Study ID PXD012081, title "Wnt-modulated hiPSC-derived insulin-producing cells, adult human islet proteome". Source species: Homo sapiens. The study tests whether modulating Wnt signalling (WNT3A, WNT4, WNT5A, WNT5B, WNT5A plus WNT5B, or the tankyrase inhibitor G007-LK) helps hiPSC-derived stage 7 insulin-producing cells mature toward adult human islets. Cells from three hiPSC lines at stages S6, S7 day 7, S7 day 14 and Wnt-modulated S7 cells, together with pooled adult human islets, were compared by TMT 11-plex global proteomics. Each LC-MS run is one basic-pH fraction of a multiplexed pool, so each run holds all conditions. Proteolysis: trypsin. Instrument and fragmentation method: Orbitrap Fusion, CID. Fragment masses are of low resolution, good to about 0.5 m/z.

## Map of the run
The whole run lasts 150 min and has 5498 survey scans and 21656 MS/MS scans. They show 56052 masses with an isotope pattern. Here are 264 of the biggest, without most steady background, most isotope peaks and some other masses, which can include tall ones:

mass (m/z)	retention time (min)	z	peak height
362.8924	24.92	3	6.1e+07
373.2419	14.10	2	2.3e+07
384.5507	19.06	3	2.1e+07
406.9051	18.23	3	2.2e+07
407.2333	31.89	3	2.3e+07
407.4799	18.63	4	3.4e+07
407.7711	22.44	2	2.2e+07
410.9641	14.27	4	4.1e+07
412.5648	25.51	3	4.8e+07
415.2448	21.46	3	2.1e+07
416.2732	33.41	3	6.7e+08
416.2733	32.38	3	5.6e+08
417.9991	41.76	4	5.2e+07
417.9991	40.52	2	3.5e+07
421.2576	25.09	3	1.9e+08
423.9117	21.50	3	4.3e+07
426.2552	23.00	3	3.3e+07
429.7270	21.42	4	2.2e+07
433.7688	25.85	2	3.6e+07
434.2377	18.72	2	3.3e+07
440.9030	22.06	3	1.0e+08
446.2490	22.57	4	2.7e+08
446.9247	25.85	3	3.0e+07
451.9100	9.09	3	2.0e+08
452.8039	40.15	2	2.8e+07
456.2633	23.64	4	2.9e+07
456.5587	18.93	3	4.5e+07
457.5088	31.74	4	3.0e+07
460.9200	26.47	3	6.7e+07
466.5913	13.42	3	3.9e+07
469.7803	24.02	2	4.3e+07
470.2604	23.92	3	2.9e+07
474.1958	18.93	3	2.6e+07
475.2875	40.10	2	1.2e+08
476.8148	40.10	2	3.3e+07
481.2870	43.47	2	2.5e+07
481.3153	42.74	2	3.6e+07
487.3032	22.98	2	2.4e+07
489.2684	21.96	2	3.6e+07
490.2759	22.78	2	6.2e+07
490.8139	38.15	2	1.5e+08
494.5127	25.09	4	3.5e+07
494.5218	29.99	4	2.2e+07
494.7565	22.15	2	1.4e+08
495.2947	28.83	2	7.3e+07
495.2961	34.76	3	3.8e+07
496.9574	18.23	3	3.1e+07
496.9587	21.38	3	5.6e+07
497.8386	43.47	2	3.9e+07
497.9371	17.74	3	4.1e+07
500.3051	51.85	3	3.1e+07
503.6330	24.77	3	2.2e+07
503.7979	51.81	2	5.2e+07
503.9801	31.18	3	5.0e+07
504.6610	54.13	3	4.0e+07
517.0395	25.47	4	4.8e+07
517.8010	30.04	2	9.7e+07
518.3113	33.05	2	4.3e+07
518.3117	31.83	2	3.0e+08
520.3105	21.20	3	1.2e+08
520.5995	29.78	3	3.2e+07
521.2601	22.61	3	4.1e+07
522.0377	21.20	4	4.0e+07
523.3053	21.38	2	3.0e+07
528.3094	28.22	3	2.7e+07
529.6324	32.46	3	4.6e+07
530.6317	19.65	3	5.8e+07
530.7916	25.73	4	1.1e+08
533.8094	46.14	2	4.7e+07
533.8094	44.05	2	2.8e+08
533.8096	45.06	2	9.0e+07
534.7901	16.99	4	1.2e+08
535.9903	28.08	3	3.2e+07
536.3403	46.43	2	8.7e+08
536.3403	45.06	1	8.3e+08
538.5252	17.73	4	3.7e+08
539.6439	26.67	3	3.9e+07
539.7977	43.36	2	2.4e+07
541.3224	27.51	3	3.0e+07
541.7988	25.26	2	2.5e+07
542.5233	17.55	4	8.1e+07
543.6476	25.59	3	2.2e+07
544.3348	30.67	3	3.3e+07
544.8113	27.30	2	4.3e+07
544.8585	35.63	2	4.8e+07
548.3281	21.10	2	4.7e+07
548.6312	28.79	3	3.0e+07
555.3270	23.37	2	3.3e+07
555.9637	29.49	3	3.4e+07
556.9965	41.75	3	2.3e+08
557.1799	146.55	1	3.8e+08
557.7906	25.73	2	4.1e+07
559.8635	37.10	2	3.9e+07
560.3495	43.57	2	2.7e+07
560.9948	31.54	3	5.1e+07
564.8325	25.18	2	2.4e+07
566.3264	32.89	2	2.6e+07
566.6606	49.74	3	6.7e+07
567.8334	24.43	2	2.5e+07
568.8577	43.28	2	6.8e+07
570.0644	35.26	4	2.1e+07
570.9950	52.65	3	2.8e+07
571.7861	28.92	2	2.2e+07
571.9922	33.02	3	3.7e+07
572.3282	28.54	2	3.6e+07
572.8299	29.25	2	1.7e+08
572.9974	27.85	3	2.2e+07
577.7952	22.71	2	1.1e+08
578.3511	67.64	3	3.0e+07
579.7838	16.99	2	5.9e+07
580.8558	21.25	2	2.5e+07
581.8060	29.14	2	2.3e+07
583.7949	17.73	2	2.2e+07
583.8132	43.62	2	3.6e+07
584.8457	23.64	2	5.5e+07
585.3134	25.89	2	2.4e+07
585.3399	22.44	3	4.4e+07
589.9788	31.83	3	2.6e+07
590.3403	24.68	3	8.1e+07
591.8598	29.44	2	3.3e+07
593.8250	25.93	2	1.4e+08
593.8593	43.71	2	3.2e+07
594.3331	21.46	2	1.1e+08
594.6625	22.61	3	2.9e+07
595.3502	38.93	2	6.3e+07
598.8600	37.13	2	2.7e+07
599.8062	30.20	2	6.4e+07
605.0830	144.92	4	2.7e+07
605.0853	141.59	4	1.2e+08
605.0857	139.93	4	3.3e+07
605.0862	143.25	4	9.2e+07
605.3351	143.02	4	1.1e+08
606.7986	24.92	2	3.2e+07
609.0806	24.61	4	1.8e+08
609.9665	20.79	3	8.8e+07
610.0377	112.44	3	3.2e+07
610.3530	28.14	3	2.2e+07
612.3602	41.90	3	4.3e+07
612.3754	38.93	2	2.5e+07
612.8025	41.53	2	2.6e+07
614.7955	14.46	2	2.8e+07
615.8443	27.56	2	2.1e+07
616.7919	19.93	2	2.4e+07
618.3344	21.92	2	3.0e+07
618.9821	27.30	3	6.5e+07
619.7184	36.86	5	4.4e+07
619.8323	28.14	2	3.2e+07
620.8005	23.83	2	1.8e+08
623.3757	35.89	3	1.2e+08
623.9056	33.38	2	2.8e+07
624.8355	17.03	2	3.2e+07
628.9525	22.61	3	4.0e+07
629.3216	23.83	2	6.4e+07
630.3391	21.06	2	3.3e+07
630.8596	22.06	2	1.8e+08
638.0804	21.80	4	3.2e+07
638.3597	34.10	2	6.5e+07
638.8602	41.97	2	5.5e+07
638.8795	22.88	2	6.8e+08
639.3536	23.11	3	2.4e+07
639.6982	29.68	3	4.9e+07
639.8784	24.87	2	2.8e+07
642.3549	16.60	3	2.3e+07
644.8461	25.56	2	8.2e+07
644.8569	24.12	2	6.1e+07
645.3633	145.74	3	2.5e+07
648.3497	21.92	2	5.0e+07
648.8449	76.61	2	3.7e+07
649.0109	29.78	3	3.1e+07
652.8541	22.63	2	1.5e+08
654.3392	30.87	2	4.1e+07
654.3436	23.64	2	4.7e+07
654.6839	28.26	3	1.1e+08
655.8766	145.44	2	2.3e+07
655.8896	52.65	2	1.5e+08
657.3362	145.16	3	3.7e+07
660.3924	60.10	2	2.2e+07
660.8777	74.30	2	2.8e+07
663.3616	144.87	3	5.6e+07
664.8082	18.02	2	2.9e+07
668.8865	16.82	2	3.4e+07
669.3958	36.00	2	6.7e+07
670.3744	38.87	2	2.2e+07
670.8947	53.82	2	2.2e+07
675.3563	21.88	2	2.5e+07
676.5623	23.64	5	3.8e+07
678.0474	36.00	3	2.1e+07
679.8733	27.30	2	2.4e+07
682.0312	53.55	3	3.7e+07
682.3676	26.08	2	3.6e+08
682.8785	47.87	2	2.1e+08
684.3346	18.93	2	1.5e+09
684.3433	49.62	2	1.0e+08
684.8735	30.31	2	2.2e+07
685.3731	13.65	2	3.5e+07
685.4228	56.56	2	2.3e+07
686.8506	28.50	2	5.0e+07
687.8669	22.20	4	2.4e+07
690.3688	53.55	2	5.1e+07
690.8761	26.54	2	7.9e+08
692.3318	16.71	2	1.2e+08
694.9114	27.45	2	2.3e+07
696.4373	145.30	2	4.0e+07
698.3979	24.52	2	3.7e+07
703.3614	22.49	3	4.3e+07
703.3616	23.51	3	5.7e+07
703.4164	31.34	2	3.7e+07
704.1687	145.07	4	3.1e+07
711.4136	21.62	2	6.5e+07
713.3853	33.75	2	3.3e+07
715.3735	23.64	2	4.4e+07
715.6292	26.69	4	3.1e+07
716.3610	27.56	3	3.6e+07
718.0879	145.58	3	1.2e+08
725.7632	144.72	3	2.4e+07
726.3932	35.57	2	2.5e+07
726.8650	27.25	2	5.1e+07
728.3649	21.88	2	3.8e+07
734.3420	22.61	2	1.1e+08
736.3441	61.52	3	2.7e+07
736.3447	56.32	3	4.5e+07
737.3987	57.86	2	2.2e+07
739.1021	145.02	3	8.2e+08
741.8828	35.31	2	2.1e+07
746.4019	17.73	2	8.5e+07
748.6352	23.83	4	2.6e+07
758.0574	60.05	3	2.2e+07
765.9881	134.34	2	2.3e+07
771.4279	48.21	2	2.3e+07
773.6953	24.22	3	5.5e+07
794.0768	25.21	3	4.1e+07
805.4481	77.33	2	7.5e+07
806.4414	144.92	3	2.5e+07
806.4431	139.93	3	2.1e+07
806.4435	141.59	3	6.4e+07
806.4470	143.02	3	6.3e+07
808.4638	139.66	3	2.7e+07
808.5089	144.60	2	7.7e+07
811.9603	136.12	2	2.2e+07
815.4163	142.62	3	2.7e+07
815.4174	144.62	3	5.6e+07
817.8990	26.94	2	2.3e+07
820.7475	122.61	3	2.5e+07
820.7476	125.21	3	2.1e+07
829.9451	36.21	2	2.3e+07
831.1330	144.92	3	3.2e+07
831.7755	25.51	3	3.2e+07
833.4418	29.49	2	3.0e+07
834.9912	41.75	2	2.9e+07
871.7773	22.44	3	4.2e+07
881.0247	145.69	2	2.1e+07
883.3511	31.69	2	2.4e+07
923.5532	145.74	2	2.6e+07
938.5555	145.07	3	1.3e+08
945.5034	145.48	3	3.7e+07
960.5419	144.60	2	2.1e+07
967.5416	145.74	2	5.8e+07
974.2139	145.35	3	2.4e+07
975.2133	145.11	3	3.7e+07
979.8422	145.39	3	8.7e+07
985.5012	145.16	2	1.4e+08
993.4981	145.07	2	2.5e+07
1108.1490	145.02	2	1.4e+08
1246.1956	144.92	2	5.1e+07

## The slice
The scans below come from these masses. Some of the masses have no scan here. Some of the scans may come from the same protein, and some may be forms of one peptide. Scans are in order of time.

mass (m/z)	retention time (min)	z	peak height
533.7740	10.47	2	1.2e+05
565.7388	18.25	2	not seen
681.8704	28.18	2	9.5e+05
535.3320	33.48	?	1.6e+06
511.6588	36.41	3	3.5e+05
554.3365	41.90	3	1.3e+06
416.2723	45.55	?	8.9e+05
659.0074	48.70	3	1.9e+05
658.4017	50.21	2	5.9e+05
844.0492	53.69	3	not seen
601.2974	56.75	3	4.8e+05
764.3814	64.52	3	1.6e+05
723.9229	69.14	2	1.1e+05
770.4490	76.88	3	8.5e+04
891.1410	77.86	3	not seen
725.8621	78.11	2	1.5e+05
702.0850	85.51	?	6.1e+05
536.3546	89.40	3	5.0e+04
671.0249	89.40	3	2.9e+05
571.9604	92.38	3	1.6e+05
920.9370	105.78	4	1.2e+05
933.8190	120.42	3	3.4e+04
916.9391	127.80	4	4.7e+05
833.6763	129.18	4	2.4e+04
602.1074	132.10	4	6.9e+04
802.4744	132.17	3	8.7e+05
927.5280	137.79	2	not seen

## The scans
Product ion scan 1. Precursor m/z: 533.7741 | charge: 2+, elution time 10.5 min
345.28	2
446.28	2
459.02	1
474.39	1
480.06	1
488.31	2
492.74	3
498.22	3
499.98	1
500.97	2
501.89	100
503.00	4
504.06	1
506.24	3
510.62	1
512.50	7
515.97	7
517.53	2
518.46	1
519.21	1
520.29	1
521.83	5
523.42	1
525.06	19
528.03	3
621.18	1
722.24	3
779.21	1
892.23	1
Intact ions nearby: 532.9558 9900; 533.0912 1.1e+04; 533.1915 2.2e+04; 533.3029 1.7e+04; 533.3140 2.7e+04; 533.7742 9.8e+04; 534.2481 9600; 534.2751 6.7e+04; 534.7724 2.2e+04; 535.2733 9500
Rank 1: [TMT6plex]-DM[Oxidation]ESALR, very likely, 90%
From: Caspase-4 (CASP4, P49662)
Explained peaks: 722.24: y6

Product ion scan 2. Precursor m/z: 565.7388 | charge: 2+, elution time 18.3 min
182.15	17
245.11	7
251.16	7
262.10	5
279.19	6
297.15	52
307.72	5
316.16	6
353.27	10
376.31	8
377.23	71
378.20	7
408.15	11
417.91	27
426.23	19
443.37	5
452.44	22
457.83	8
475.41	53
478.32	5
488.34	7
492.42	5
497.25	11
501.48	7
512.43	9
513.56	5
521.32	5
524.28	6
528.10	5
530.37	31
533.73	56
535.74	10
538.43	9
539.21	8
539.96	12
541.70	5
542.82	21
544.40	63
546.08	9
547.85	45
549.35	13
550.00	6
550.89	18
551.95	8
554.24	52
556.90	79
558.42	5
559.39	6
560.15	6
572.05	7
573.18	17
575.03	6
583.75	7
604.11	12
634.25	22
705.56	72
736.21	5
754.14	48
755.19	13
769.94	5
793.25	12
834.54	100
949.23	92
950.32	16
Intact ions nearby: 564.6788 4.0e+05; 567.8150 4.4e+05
Rank 1: [TMT6plex]-M[Oxidation]PC[Carbamidomethyl]AEDY, near certain, 99%
From: Albumin (ALB, P02768)
Explained peaks: 834.54: b5 | 949.23: b6 | 556.90: precursor-H2O(2+) | 705.56: b4 | 377.23: b1 | 297.15: y2 | 754.14: y6 | 634.25: b3 | 426.23: y3 | 182.15: y1 | 950.32: b6 isotope | 755.19: y6 isotope | 408.15: y3-H2O | 497.25: y4 | 378.20: b1 isotope | 279.19: y2-H2O | 736.21: y6-H2O

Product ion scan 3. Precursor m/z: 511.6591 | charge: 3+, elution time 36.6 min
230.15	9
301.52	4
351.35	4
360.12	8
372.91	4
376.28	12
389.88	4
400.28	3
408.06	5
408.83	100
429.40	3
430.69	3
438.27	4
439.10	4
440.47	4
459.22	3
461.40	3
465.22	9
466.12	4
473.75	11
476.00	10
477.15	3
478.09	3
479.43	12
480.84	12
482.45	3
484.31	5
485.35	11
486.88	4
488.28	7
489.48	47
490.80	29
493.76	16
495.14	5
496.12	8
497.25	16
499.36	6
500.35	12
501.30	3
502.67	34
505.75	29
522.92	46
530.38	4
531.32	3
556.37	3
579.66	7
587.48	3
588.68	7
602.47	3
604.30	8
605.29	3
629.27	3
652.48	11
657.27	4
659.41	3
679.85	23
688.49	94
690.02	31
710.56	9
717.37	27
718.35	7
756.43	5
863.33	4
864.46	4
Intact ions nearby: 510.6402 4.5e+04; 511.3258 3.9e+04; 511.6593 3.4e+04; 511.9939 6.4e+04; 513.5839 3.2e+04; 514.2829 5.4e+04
Rank 1: [TMT6plex]-K[TMT6plex]NDIDLK[TMT6plex], near certain, 98%
From: Beta-1,3-glucosyltransferase (B3GLCT, Q6Y288)
Explained peaks: 408.83: b3(2+) | 489.48: y2 | 522.92: b5(2+) | 505.75: precursor-H2O(3+) | 717.37: y4 | 376.28: y1 | 473.75: y6(2+) | 604.30: y3 | 718.35: y4 isotope | 587.48: b1 | 605.29: y3 isotope

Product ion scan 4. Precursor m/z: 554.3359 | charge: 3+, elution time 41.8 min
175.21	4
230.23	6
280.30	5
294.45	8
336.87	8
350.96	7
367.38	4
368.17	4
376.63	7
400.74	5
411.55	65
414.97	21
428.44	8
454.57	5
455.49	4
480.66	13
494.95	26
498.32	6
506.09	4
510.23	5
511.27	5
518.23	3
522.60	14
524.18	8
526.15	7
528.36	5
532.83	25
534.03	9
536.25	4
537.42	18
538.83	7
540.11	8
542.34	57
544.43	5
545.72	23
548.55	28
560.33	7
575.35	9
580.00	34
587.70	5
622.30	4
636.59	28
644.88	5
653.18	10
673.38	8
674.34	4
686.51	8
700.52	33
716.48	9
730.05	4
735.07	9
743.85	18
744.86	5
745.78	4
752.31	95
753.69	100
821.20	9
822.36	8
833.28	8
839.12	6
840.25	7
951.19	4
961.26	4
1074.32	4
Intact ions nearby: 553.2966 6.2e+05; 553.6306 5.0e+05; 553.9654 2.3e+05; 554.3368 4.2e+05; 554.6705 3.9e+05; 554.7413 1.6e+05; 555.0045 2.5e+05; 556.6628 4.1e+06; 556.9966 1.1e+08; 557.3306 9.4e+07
Rank 1: [TMT6plex]-K[TMT6plex]LQC[Carbamidomethyl]LGLQSR, near certain, 99%
From: Proteasomal ATPase-associated factor 1 (PAAF1, Q9BRP4)
Explained peaks: 542.34: b5-H2O(2+) | 580.00: b6(2+) | 700.52: b2 or b8(2+) | 636.59: b7(2+) | 548.55: precursor-H2O(3+) | 494.95: b4(2+) | 414.97: b3(2+) | 743.85: b9(2+) | 735.07: b9-H2O(2+) | 673.38: y6 | 560.33: y5 | 350.96: b2(2+) | 175.21: y1 | 674.34: y6 isotope

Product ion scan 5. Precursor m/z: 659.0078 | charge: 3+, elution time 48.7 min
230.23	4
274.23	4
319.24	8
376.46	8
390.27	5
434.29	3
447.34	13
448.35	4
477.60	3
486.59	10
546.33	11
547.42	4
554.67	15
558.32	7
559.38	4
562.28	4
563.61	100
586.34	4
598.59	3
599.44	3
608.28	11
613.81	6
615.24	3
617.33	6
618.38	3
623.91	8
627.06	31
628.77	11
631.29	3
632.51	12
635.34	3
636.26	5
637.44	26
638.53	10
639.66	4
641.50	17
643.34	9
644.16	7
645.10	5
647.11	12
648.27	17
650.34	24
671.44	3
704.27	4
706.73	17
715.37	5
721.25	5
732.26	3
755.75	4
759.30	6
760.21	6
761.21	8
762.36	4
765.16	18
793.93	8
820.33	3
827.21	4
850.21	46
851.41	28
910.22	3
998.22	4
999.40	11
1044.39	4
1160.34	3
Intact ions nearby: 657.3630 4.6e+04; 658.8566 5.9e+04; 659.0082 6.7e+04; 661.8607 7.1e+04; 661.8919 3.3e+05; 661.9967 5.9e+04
Rank 1: [TMT6plex]-YQEAEPGPLGSAVGSQR, near certain, 99%
From: Splicing regulator ARVCF (ARVCF, O00192)
Explained peaks: 563.61: y12(2+) | 850.21: b5 | 851.41: b5 isotope | 650.34: b3 | 765.16: b13(2+) | 447.34: y4 | 608.28: b9(2+) | 546.33: y5 | 486.59: y10(2+) | 761.21: y8 | 617.33: y6 | 721.25: b4 | 715.37: b12(2+) | 390.27: y3 | 547.42: y5 isotope | 762.36: y8 isotope | 448.35: y4 isotope | 618.38: y6 isotope

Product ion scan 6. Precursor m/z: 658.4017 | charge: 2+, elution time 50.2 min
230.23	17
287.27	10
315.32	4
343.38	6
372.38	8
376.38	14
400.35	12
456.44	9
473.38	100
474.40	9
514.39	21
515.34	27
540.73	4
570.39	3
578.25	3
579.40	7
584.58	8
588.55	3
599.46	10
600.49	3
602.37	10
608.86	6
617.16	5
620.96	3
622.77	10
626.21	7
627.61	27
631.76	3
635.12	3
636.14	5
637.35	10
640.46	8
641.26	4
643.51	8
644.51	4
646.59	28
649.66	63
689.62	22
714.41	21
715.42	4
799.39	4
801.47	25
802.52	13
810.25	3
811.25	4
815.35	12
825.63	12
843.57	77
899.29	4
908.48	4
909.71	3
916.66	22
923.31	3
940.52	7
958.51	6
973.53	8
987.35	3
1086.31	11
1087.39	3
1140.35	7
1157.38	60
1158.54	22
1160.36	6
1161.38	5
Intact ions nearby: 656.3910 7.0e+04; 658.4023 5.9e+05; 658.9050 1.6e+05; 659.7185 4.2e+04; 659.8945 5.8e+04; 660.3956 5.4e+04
Rank 1: [TMT6plex]-GINLSEPK[TMT6plex], near certain, 99%
From: Pancreatic lipase-related protein 2 (PNLIPRP2, P54317)
Explained peaks: 473.38: y2 | 843.57: b6 | 649.66: precursor-H2O(2+) | 515.34: y7(2+) | 627.61: b4 | 689.62: y4 | 916.66: y6 | 714.41: b5 | 514.39: b3 | 376.38: y1 | 802.52: y5 | 400.35: b2 | 825.63: b6-H2O | 599.46: a4 | 287.27: b1 | 602.37: y3 | 474.40: y2 isotope | 456.44: y2-NH3 | 372.38: a2 | 940.52: b7 | 715.42: b5 isotope

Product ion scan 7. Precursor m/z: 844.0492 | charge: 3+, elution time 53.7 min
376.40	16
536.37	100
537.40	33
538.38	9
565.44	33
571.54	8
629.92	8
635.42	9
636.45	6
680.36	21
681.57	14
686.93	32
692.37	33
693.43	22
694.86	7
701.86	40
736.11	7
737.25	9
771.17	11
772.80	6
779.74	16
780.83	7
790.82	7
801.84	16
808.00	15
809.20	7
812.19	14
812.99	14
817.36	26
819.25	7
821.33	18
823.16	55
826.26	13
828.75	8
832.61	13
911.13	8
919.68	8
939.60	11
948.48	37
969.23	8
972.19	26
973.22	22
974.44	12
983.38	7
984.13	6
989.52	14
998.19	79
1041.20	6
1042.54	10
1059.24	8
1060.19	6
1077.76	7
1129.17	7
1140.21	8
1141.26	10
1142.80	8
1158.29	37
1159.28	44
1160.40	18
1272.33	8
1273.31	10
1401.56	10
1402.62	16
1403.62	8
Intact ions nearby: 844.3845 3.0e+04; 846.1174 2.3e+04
Rank 1: [TMT6plex]-TYADYESVN[Deamidated]EC[Carbamidomethyl]M[Oxidation]EGVC[Carbamidomethyl]K[TMT6plex], likely, 75%
From: Enhancer of rudimentary homolog (ERH, P84090), if the peptide is right
Explained peaks: 536.37: y2 | 998.19: b15(2+) | 701.86: b10(2+) | 948.48: b14(2+) | 565.44: b3 | 692.37: y4 | 686.93: y9(2+) | 680.36: b4 | 821.33: y5 | 376.40: y1 | 1402.62: b10 | 779.74: y11(2+) | 939.60: b14-H2O(2+) | 635.42: y3 | 1403.62: b10 isotope | 911.13: b13-H2O(2+) | 919.68: b13(2+) | 983.38: y14(2+) | 772.80: b11-H2O(2+)

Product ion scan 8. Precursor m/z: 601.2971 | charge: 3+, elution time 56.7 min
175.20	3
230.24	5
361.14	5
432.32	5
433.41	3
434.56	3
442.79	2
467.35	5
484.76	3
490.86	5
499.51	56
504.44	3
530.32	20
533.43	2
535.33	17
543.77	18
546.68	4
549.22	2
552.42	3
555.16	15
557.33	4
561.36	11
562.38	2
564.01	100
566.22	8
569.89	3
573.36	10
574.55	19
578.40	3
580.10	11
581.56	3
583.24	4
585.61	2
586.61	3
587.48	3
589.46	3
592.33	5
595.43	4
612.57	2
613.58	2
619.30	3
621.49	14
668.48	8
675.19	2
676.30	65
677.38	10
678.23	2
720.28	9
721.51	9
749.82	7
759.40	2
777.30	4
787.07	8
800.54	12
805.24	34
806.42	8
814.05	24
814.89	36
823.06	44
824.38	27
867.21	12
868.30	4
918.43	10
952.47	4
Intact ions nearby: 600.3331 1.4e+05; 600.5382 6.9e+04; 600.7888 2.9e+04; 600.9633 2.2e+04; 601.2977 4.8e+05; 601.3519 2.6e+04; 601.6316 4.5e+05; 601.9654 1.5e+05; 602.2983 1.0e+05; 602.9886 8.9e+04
Rank 1: [TMT6plex]-MAEDELFNRYER, near certain, 99%
From: Nuclear pore complex protein Nup107 (NUP107, P57740)
Explained peaks: 564.01: y8(2+) | 676.30: b4 | 499.51: y7(2+) | 805.24: b5 | 621.49: y9(2+) | 561.36: b3 | 918.43: b6 | 677.38: b4 isotope | 721.51: y11(2+) | 720.28: y5-NH3 | 806.42: b5 isotope | 668.48: b9(2+) | 749.82: b10(2+) | 432.32: b2 | 361.14: b1 | 467.35: y3 | 175.20: y1 | 562.38: b3 isotope | 442.79: y6(2+)

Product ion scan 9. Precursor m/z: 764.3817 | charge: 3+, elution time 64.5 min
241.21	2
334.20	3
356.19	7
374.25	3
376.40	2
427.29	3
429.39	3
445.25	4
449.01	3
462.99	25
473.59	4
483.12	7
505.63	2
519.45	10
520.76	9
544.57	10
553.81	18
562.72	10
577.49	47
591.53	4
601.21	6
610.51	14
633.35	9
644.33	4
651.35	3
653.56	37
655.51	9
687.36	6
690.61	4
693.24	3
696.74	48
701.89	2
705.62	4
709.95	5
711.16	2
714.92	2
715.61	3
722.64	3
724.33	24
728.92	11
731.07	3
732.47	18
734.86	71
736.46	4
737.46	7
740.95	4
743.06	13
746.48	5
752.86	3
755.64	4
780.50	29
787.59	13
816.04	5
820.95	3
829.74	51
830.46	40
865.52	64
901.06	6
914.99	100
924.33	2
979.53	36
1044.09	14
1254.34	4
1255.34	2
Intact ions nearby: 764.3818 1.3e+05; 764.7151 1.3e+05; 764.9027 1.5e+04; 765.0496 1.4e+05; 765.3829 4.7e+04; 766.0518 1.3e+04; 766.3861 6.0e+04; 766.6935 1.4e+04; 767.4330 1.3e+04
Rank 1: [TMT6plex]-C[Carbamidomethyl]GSGPVHISGQHLVAVEEDA, near certain, 99%
From: Nucleophosmin (NPM1, P06748)
Explained peaks: 914.99: b16(2+) | 734.86: b19(3+) | 865.52: b15(2+) | 829.74: b14(2+) | 696.74: b18(3+) | 577.49: b15(3+) | 653.56: b17(3+) | 979.53: b17(2+) | 780.50: b13(2+) | 462.99: b7(2+) | 724.33: b12(2+) | 553.81: b14(3+) or b9-H2O(2+) | 732.47: y7 | 1044.09: b18(2+) | 787.59: b6 | 519.45: b8(2+) | 520.76: b13(3+) | 633.35: y6 | 655.51: b11(2+) | 445.25: y4-H2O | 429.39: b2-H2O | 334.20: y3

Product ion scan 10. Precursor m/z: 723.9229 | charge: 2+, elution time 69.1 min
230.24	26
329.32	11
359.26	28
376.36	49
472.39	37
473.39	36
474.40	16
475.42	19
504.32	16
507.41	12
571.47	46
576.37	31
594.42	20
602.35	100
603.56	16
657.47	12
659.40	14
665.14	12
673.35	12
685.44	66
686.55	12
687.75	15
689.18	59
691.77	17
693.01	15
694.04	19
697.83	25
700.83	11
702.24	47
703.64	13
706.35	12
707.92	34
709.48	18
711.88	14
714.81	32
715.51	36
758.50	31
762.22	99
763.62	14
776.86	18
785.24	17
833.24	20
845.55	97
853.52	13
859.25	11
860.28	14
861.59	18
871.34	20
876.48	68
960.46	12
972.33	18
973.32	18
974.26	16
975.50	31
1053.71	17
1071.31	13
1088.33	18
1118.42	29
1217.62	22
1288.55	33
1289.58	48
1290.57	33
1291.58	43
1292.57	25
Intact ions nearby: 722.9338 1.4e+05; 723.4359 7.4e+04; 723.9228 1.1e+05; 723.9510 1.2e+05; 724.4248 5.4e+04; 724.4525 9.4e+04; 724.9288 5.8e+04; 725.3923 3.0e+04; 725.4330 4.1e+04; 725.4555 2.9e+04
Rank 1: [TMT6plex]-ELVNPASMK[TMT6plex], near certain, 99%
From: Membrane-bound transcription factor site-1 protease (MBTPS1, Q14703)
Explained peaks: 762.22: y5 | 876.48: y6 | 685.44: b4 | 376.36: y1 | 571.47: b3 | 472.39: b2 | 714.81: precursor-H2O(2+) | 975.50: y7 | 359.26: b1 | 594.42: y3 | 1053.71: b8-H2O | 853.52: b6 | 507.41: y2 | 686.55: b4 isotope

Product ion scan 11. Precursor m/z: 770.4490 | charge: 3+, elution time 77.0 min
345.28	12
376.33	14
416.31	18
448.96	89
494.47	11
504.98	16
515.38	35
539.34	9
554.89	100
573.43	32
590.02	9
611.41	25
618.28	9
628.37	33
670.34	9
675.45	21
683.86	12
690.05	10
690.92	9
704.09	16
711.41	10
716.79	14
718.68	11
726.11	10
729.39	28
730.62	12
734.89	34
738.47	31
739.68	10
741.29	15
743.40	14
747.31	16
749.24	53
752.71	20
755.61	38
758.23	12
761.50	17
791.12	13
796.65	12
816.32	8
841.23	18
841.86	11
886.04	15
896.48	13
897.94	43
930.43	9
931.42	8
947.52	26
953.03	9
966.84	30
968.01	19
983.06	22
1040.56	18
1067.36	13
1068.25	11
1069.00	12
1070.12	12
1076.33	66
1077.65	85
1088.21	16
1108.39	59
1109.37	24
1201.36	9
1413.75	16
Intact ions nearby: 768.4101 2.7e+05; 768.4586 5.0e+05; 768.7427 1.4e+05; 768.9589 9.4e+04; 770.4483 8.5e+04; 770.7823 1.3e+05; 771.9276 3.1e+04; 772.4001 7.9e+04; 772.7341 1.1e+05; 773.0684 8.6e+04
Rank 1: [TMT6plex]-DAVITSNGTLPDK[TMT6plex]YK[TMT6plex], near certain, 99%
From: Alpha-aminoadipic semialdehyde synthase, mitochondrial (AASS, Q9UDR5)
Explained peaks: 554.89: y5(2+) | 448.96: y3(2+) | 1108.39: y5 | 897.94: y12(2+) | 515.38: b3 | 628.37: b4 | 729.39: b5 | 947.52: y13(2+) | 1109.37: y5 isotope | 983.06: y14(2+) | 416.31: b2 | 747.31: y9(2+) | 1413.75: b12 | 886.04: b13(2+) | 376.33: y1 | 896.48: y3 | 791.12: y10(2+) | 345.28: b1 | 494.47: b8(2+) | 841.86: y11(2+) | 711.41: b5-H2O | 930.43: b7 | 539.34: y2 | 816.32: b6

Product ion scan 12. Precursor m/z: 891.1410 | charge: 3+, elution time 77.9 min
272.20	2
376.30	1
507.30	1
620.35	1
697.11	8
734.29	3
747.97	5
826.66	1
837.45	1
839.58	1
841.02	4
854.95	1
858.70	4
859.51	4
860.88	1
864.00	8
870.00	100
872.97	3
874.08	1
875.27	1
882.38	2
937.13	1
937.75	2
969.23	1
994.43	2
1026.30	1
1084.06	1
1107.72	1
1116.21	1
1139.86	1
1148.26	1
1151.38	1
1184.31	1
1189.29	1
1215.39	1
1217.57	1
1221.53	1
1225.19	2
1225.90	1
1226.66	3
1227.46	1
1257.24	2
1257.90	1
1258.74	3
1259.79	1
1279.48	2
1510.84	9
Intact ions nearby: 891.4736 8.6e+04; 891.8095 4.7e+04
Rank 1: [TMT6plex]-YNINPVSM[Oxidation]DIC[Carbamidomethyl]K[TMT6plex]QEEK[TMT6plex], very likely, 90%
From: Alpha-aminoadipic semialdehyde synthase, mitochondrial (AASS, Q9UDR5)
Explained peaks: 734.29: b4

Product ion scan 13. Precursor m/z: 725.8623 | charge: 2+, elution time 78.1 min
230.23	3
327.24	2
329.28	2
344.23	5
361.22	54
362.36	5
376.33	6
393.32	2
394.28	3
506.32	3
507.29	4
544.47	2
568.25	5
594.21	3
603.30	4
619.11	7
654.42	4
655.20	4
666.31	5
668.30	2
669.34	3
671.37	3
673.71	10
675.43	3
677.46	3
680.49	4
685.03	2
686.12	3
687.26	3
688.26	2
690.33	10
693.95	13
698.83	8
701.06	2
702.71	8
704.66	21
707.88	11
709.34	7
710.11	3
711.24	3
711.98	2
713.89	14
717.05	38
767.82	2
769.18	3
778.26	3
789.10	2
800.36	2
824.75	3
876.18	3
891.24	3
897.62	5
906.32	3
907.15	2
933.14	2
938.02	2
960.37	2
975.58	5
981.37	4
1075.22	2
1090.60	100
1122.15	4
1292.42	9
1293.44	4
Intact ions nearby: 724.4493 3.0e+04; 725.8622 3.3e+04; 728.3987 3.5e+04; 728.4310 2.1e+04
Rank 1: [TMT6plex]-VNC[Carbamidomethyl]IC[Carbamidomethyl]VDWR, likely, 80%
From: Pancreatic lipase-related protein 2 (PNLIPRP2, P54317), if the peptide is right
Explained peaks: 1090.60: b7 | 361.22: y2 | 717.05: precursor-H2O(2+) | 362.36: y2 isotope | 344.23: y2-NH3 | 975.58: b6 | 603.30: b3 | 329.28: b1

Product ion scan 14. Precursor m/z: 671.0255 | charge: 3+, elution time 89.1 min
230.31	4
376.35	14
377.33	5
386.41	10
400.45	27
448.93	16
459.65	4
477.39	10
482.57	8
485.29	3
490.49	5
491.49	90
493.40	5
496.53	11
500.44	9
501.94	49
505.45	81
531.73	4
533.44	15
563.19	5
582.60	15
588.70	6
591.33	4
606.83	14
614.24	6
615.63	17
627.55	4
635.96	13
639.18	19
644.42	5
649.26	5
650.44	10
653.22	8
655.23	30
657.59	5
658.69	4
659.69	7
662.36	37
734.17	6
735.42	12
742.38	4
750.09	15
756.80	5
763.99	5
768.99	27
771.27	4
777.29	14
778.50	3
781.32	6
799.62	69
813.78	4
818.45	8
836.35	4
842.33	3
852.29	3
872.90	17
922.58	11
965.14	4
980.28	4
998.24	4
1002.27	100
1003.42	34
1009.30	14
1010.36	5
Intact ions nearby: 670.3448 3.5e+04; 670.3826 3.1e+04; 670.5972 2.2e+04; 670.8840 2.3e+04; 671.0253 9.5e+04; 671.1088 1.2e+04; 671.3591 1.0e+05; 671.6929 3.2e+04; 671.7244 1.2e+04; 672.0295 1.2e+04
Rank 1: [TMT6plex]-IFGDHPIPQYEVNPR, near certain, 99%
From: HAUS augmin-like complex subunit 1 (HAUS1, Q96CS2)
Explained peaks: 1002.27: y8 | 505.45: b7(2+) | 799.62: b5 | 501.94: y8(2+) | 662.36: b4 | 1003.42: y8 isotope | 400.45: b5(2+) | 448.93: b6(2+) | 1009.30: b7 | 606.83: y10(2+) | 777.29: y6 | 781.32: b5-H2O | 614.24: y5 | 763.99: b11(2+) | 1010.36: b7 isotope | 485.29: y4

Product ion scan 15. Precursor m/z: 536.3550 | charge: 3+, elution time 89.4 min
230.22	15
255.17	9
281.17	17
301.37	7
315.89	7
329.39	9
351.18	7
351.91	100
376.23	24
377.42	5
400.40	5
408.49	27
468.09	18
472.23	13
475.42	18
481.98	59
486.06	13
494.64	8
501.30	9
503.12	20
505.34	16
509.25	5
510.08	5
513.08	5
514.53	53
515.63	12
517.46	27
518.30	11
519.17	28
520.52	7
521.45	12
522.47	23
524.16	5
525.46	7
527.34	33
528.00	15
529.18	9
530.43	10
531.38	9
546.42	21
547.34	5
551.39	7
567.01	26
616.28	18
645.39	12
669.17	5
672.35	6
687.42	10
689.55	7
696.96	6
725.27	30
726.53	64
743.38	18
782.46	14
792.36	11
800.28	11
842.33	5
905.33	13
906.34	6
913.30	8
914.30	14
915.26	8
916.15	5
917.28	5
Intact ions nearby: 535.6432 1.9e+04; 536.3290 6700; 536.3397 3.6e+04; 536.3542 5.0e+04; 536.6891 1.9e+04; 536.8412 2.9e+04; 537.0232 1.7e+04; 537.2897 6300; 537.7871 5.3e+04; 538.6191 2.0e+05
Rank 1: [TMT6plex]-K[TMT6plex]DIFVAVK[TMT6plex], near certain, 99%
From: Beta-1,3-glucosyltransferase (B3GLCT, Q6Y288)
Explained peaks: 351.91: b2(2+) | 481.98: b4(2+) | 408.49: b3(2+) | 567.01: b6(2+) | 376.23: y1 | 522.47: b5-H2O(2+) | 546.42: y3 | 616.28: b7(2+) | 475.42: y2 | 645.39: y4 | 792.36: y5 | 530.43: precursor-H2O(3+) | 377.42: y1 isotope | 547.34: y3 isotope

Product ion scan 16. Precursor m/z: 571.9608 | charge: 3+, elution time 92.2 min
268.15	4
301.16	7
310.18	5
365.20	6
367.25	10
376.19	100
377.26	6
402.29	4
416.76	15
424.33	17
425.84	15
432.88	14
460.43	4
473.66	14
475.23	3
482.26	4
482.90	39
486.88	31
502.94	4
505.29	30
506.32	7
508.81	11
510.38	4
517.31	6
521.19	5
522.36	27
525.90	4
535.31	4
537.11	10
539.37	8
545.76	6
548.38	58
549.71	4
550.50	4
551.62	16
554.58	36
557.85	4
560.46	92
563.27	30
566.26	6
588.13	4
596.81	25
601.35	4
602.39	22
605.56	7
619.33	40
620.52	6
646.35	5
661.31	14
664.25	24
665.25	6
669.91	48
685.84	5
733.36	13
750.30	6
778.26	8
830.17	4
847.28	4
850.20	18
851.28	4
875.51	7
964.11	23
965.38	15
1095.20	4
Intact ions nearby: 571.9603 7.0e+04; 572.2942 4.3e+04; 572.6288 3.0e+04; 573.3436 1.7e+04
Rank 1: [TMT6plex]-DAFTWNMNEK[TMT6plex], near certain, 99%
From: SWI/SNF-related matrix-associated actin-dependent regulator of chromatin subfamily B member 1 (SMARCB1, Q12824)
Explained peaks: 376.19: y1 | 548.38: b7(2+) | 669.91: b9(2+) | 619.33: y3 | 482.90: b6(2+) | 563.27: b3 | 505.29: y2 | 664.25: b4 | 850.20: b5 | 425.84: b5(2+) | 416.76: b5-H2O(2+) | 473.66: b6-H2O(2+) | 432.88: y5(2+) | 733.36: y4-NH3 | 539.37: b7-H2O(2+) | 506.32: y2 isotope | 750.30: y4 | 665.25: b4 isotope | 620.52: y3 isotope | 377.26: y1 isotope | 310.18: y3(2+) | 646.35: b4-H2O | 535.31: a3 | 525.90: y6(2+) | 601.35: y3-H2O | 851.28: b5 isotope

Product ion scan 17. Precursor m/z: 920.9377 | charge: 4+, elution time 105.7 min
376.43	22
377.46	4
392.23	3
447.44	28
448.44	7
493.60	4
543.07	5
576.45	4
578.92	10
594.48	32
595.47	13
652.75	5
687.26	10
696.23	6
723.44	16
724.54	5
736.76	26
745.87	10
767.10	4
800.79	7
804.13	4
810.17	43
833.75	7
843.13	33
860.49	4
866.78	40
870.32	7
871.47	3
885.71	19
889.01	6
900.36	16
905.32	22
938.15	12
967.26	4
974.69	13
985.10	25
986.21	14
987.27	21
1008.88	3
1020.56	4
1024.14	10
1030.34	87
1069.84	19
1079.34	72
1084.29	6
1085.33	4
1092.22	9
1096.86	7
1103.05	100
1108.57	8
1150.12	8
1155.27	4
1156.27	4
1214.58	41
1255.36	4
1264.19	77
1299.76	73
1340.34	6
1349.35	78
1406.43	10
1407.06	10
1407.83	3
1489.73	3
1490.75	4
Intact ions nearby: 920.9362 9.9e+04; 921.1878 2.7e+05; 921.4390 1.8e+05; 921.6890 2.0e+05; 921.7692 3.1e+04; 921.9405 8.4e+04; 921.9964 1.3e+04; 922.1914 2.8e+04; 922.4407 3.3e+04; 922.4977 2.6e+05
Rank 1: [TMT6plex]-HSVEVTNC[Carbamidomethyl]FSVPHNESEDEVAVDM[Oxidation]EFAK[TMT6plex], near certain, 99%
From: Eukaryotic translation initiation factor 3 subunit F (EIF3F, O00303)
Explained peaks: 810.17: b19(3+) | 866.78: b21(3+) | 843.13: b20(3+) | 594.48: y3 | 447.44: y2 | 376.43: y1 | 987.27: b24(3+) | 723.44: y4 | 595.47: y3 isotope | 938.15: b23(3+) | 1406.43: b23(2+) | 745.87: b11(2+) | 1092.22: b17(2+) | 448.44: y2 isotope | 724.54: y4 isotope | 543.07: y7(2+) | 493.60: y6(2+) | 576.45: y3-H2O | 377.46: y1 isotope | 1490.75: b11 isotope | 1489.73: b11

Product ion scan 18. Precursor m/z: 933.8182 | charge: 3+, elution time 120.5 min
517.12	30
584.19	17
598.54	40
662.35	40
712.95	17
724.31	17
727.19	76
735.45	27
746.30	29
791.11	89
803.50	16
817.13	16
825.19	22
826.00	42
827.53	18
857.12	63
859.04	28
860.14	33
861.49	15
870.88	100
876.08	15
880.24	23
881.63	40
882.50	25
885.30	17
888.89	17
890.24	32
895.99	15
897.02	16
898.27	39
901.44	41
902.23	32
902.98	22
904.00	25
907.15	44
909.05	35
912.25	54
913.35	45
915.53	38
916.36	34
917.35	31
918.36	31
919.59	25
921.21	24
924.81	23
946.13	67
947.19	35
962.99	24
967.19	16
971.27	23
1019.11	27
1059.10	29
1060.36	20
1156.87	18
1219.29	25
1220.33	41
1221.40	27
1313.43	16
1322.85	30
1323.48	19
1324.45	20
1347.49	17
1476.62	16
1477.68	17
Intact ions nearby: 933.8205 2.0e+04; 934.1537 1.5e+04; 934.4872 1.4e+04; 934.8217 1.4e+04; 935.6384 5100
Rank 1: [TMT6plex]-K[TMT6plex]LSNMYQEQC[Carbamidomethyl]ISLEEELAR, near certain, 99%
From: Coiled-coil domain-containing protein 77 (CCDC77, Q9BR77)
Explained peaks: 870.88: b10(2+) | 791.11: b9(2+) | 727.19: b8(2+) | 901.44: b4 | 662.35: b7(2+) | 598.54: b6(2+) | 517.12: b5(2+) | 746.30: y6 | 971.27: b12(2+) | 1156.87: b15(2+) | 1477.68: y12 isotope | 1347.49: y11 | 1313.43: b18(2+) | 1476.62: y12

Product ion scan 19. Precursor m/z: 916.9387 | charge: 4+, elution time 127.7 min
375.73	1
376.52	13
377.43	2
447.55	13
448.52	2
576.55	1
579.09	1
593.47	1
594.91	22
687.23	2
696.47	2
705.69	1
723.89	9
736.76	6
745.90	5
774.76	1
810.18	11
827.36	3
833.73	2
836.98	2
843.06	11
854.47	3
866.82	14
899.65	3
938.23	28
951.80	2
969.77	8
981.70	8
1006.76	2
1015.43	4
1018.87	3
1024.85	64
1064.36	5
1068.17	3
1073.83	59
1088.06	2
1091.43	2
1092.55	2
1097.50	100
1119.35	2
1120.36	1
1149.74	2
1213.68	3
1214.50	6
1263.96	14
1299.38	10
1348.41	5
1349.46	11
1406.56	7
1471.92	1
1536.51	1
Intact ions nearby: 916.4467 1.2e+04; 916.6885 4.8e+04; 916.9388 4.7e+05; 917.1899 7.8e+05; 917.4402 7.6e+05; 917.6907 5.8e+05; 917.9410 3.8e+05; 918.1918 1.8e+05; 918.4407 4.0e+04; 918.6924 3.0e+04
Compared with scan 17, this peptide measures about 16.00 Da lighter. Shared peaks include that scan's b19(3+), b20(3+), b21(3+), b23(2+), b23(3+), y1, y2 and y4. Moved by the same mass, divided by the ion's charge: that scan's b24(3+) to 981.70.
Rank 1: [TMT6plex]-HSVEVTNC[Carbamidomethyl]FSVPHNESEDEVAVDMEFAK[TMT6plex], very likely, 90%
From: Eukaryotic translation initiation factor 3 subunit F (EIF3F, O00303)
Explained peaks: 1097.50: b27(3+) | 1024.85: b25(3+) | 1073.83: b26(3+) | 938.23: b23(3+) | 866.82: b21(3+) | 1263.96: b20(2+) | 376.52: y1 | 447.55: y2 | 810.18: b19(3+) | 843.06: b20(3+) | 1299.38: b21(2+) | 723.89: y4 | 981.70: b24(3+) | 969.77: y6 | 1406.56: b23(2+) | 1214.50: b19(2+) | 1149.74: b18(2+) | 448.52: y2 isotope | 377.43: y1 isotope

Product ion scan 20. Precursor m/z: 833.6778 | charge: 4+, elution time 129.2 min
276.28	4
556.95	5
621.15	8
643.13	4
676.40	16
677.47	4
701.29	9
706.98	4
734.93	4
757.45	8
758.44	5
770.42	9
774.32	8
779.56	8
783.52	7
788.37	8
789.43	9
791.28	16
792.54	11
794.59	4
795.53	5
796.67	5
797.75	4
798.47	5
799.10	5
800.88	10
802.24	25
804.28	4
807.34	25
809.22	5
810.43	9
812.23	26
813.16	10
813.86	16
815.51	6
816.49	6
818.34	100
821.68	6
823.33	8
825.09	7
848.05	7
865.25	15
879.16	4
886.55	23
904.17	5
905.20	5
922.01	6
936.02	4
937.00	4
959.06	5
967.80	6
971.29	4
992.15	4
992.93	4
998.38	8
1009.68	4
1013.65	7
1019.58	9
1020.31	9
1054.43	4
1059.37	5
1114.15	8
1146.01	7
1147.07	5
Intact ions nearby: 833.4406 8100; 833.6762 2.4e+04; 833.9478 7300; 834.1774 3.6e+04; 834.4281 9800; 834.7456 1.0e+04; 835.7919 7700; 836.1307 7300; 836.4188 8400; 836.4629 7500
Rank 1: [TMT6plex]-EVK[TMT6plex]PTVQC[Carbamidomethyl]IC[Carbamidomethyl]M[Oxidation]NLQDHLN[Deamidated]GLTETR, very likely, 95%
From: Fructose-2,6-bisphosphatase TIGAR (TIGAR, Q9NQ88)
Explained peaks: 807.34: y20(3+) | 886.55: y8-H2O or b18(3+) | 791.28: y7 | 676.40: y6 | 1019.58: b22(3+) | 810.43: b16(3+) | 701.29: b8(2+) | 1013.65: b5 | 815.51: b3 | 798.47: b3-NH3 | 677.47: y6 isotope | 276.28: y2

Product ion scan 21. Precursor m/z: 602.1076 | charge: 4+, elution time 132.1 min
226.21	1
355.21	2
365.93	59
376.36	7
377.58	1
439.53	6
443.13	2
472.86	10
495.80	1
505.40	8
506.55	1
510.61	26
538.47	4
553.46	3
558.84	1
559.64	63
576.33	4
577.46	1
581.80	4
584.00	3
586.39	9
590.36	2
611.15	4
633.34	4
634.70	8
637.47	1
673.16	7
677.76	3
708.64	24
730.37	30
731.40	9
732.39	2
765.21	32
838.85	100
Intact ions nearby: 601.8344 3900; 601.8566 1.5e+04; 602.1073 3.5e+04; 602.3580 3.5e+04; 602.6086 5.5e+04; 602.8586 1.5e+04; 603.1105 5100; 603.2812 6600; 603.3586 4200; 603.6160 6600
Rank 1: [TMT6plex]-LK[TMT6plex]EVFPTAALM[Oxidation]PGAEK[TMT6plex], near certain, 99%
From: Pseudouridine-5'-phosphatase (PUDP, Q08623)
Explained peaks: 838.85: b11(2+) | 365.93: y5(2+) | 765.21: b10(2+) | 730.37: y5 | 708.64: b9(2+) | 731.40: y5 isotope | 505.40: y2 | 376.36: y1 | 673.16: b8(2+) | 576.33: y3 | 538.47: b5(2+) | 633.34: y4 | 506.55: y2 isotope | 577.46: y3 isotope

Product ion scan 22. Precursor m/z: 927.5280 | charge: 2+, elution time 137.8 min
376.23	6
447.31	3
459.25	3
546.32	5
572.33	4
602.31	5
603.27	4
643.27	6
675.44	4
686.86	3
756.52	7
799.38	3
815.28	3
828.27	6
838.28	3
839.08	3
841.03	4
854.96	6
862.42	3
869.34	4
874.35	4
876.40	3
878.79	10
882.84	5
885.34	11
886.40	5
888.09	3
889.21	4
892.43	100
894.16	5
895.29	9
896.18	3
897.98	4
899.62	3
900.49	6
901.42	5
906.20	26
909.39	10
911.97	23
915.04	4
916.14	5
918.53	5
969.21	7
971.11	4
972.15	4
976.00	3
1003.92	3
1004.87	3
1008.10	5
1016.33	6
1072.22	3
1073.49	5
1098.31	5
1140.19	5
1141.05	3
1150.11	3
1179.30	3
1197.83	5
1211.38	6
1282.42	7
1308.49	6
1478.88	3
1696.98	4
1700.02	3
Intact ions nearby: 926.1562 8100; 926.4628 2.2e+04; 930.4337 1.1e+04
Rank 1: [TMT6plex]-TQLALEMYEVAK[TMT6plex], near certain, 99%
From: RB1-inducible coiled-coil protein 1 (RB1CC1, Q8TDY2)
Explained peaks: 885.34: b6 | 969.21: y6 | 1282.42: y9 | 1016.33: b7 | 1308.49: b9 | 376.23: y1 | 643.27: b4 | 1211.38: y8 | 886.40: b6 isotope | 918.53: precursor-H2O(2+) | 1098.31: y7 | 546.32: y3 | 572.33: b3 | 675.44: y4 | 838.28: y5 | 1179.30: b8 | 447.31: y2 | 459.25: b2

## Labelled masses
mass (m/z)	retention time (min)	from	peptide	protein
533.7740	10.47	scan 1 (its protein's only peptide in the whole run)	[TMT6plex]-DM[Oxidation]ESALR	CASP4 (rests on one peptide)
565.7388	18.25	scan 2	[TMT6plex]-M[Oxidation]PC[Carbamidomethyl]AEDY	ALB
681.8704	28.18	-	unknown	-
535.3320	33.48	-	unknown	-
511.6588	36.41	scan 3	[TMT6plex]-K[TMT6plex]NDIDLK[TMT6plex]	B3GLCT
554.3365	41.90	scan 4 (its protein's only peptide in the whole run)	[TMT6plex]-K[TMT6plex]LQC[Carbamidomethyl]LGLQSR	PAAF1 (rests on one peptide)
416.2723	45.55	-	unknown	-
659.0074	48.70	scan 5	[TMT6plex]-YQEAEPGPLGSAVGSQR	ARVCF
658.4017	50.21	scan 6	[TMT6plex]-GINLSEPK[TMT6plex]	PNLIPRP2
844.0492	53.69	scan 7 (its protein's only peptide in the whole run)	[TMT6plex]-TYADYESVN[Deamidated]EC[Carbamidomethyl]M[Oxidation]EGVC[Carbamidomethyl]K[TMT6plex] (uncertain)	ERH, if the peptide is right (rests on one peptide)
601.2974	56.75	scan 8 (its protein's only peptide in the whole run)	[TMT6plex]-MAEDELFNRYER	NUP107 (rests on one peptide)
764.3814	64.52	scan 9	[TMT6plex]-C[Carbamidomethyl]GSGPVHISGQHLVAVEEDA	NPM1
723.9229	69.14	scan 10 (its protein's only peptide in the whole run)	[TMT6plex]-ELVNPASMK[TMT6plex]	MBTPS1 (rests on one peptide)
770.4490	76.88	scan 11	[TMT6plex]-DAVITSNGTLPDK[TMT6plex]YK[TMT6plex]	AASS
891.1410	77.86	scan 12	[TMT6plex]-YNINPVSM[Oxidation]DIC[Carbamidomethyl]K[TMT6plex]QEEK[TMT6plex]	AASS
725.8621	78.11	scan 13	[TMT6plex]-VNC[Carbamidomethyl]IC[Carbamidomethyl]VDWR (uncertain)	PNLIPRP2, if the peptide is right
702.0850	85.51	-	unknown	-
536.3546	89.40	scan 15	[TMT6plex]-K[TMT6plex]DIFVAVK[TMT6plex]	B3GLCT
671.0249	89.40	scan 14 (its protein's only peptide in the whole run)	[TMT6plex]-IFGDHPIPQYEVNPR	HAUS1 (rests on one peptide)
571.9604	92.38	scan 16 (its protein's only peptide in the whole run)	[TMT6plex]-DAFTWNMNEK[TMT6plex]	SMARCB1 (rests on one peptide)
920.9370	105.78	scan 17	[TMT6plex]-HSVEVTNC[Carbamidomethyl]FSVPHNESEDEVAVDM[Oxidation]EFAK[TMT6plex]	EIF3F
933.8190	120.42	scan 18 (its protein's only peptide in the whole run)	[TMT6plex]-K[TMT6plex]LSNMYQEQC[Carbamidomethyl]ISLEEELAR	CCDC77 (rests on one peptide)
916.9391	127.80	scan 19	[TMT6plex]-HSVEVTNC[Carbamidomethyl]FSVPHNESEDEVAVDMEFAK[TMT6plex]	EIF3F
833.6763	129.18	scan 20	[TMT6plex]-EVK[TMT6plex]PTVQC[Carbamidomethyl]IC[Carbamidomethyl]M[Oxidation]NLQDHLN[Deamidated]GLTETR	TIGAR
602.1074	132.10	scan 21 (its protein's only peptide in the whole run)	[TMT6plex]-LK[TMT6plex]EVFPTAALM[Oxidation]PGAEK[TMT6plex]	PUDP (rests on one peptide)
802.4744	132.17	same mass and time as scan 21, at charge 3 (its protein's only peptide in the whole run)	[TMT6plex]-LK[TMT6plex]EVFPTAALM[Oxidation]PGAEK[TMT6plex]	PUDP (rests on one peptide)
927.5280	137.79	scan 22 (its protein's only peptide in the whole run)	[TMT6plex]-TQLALEMYEVAK[TMT6plex]	RB1CC1 (rests on one peptide)

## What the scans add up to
- Scans 3 and 15: 2 peptides of Beta-1,3-glucosyltransferase (B3GLCT, Q6Y288). These scans cover residues 50-56 and 267-274 of its 498 residues.
- Scans 11 and 12: 2 peptides of Alpha-aminoadipic semialdehyde synthase, mitochondrial (AASS, Q9UDR5). These scans cover residues 446-460 and 524-539 of its 926 residues.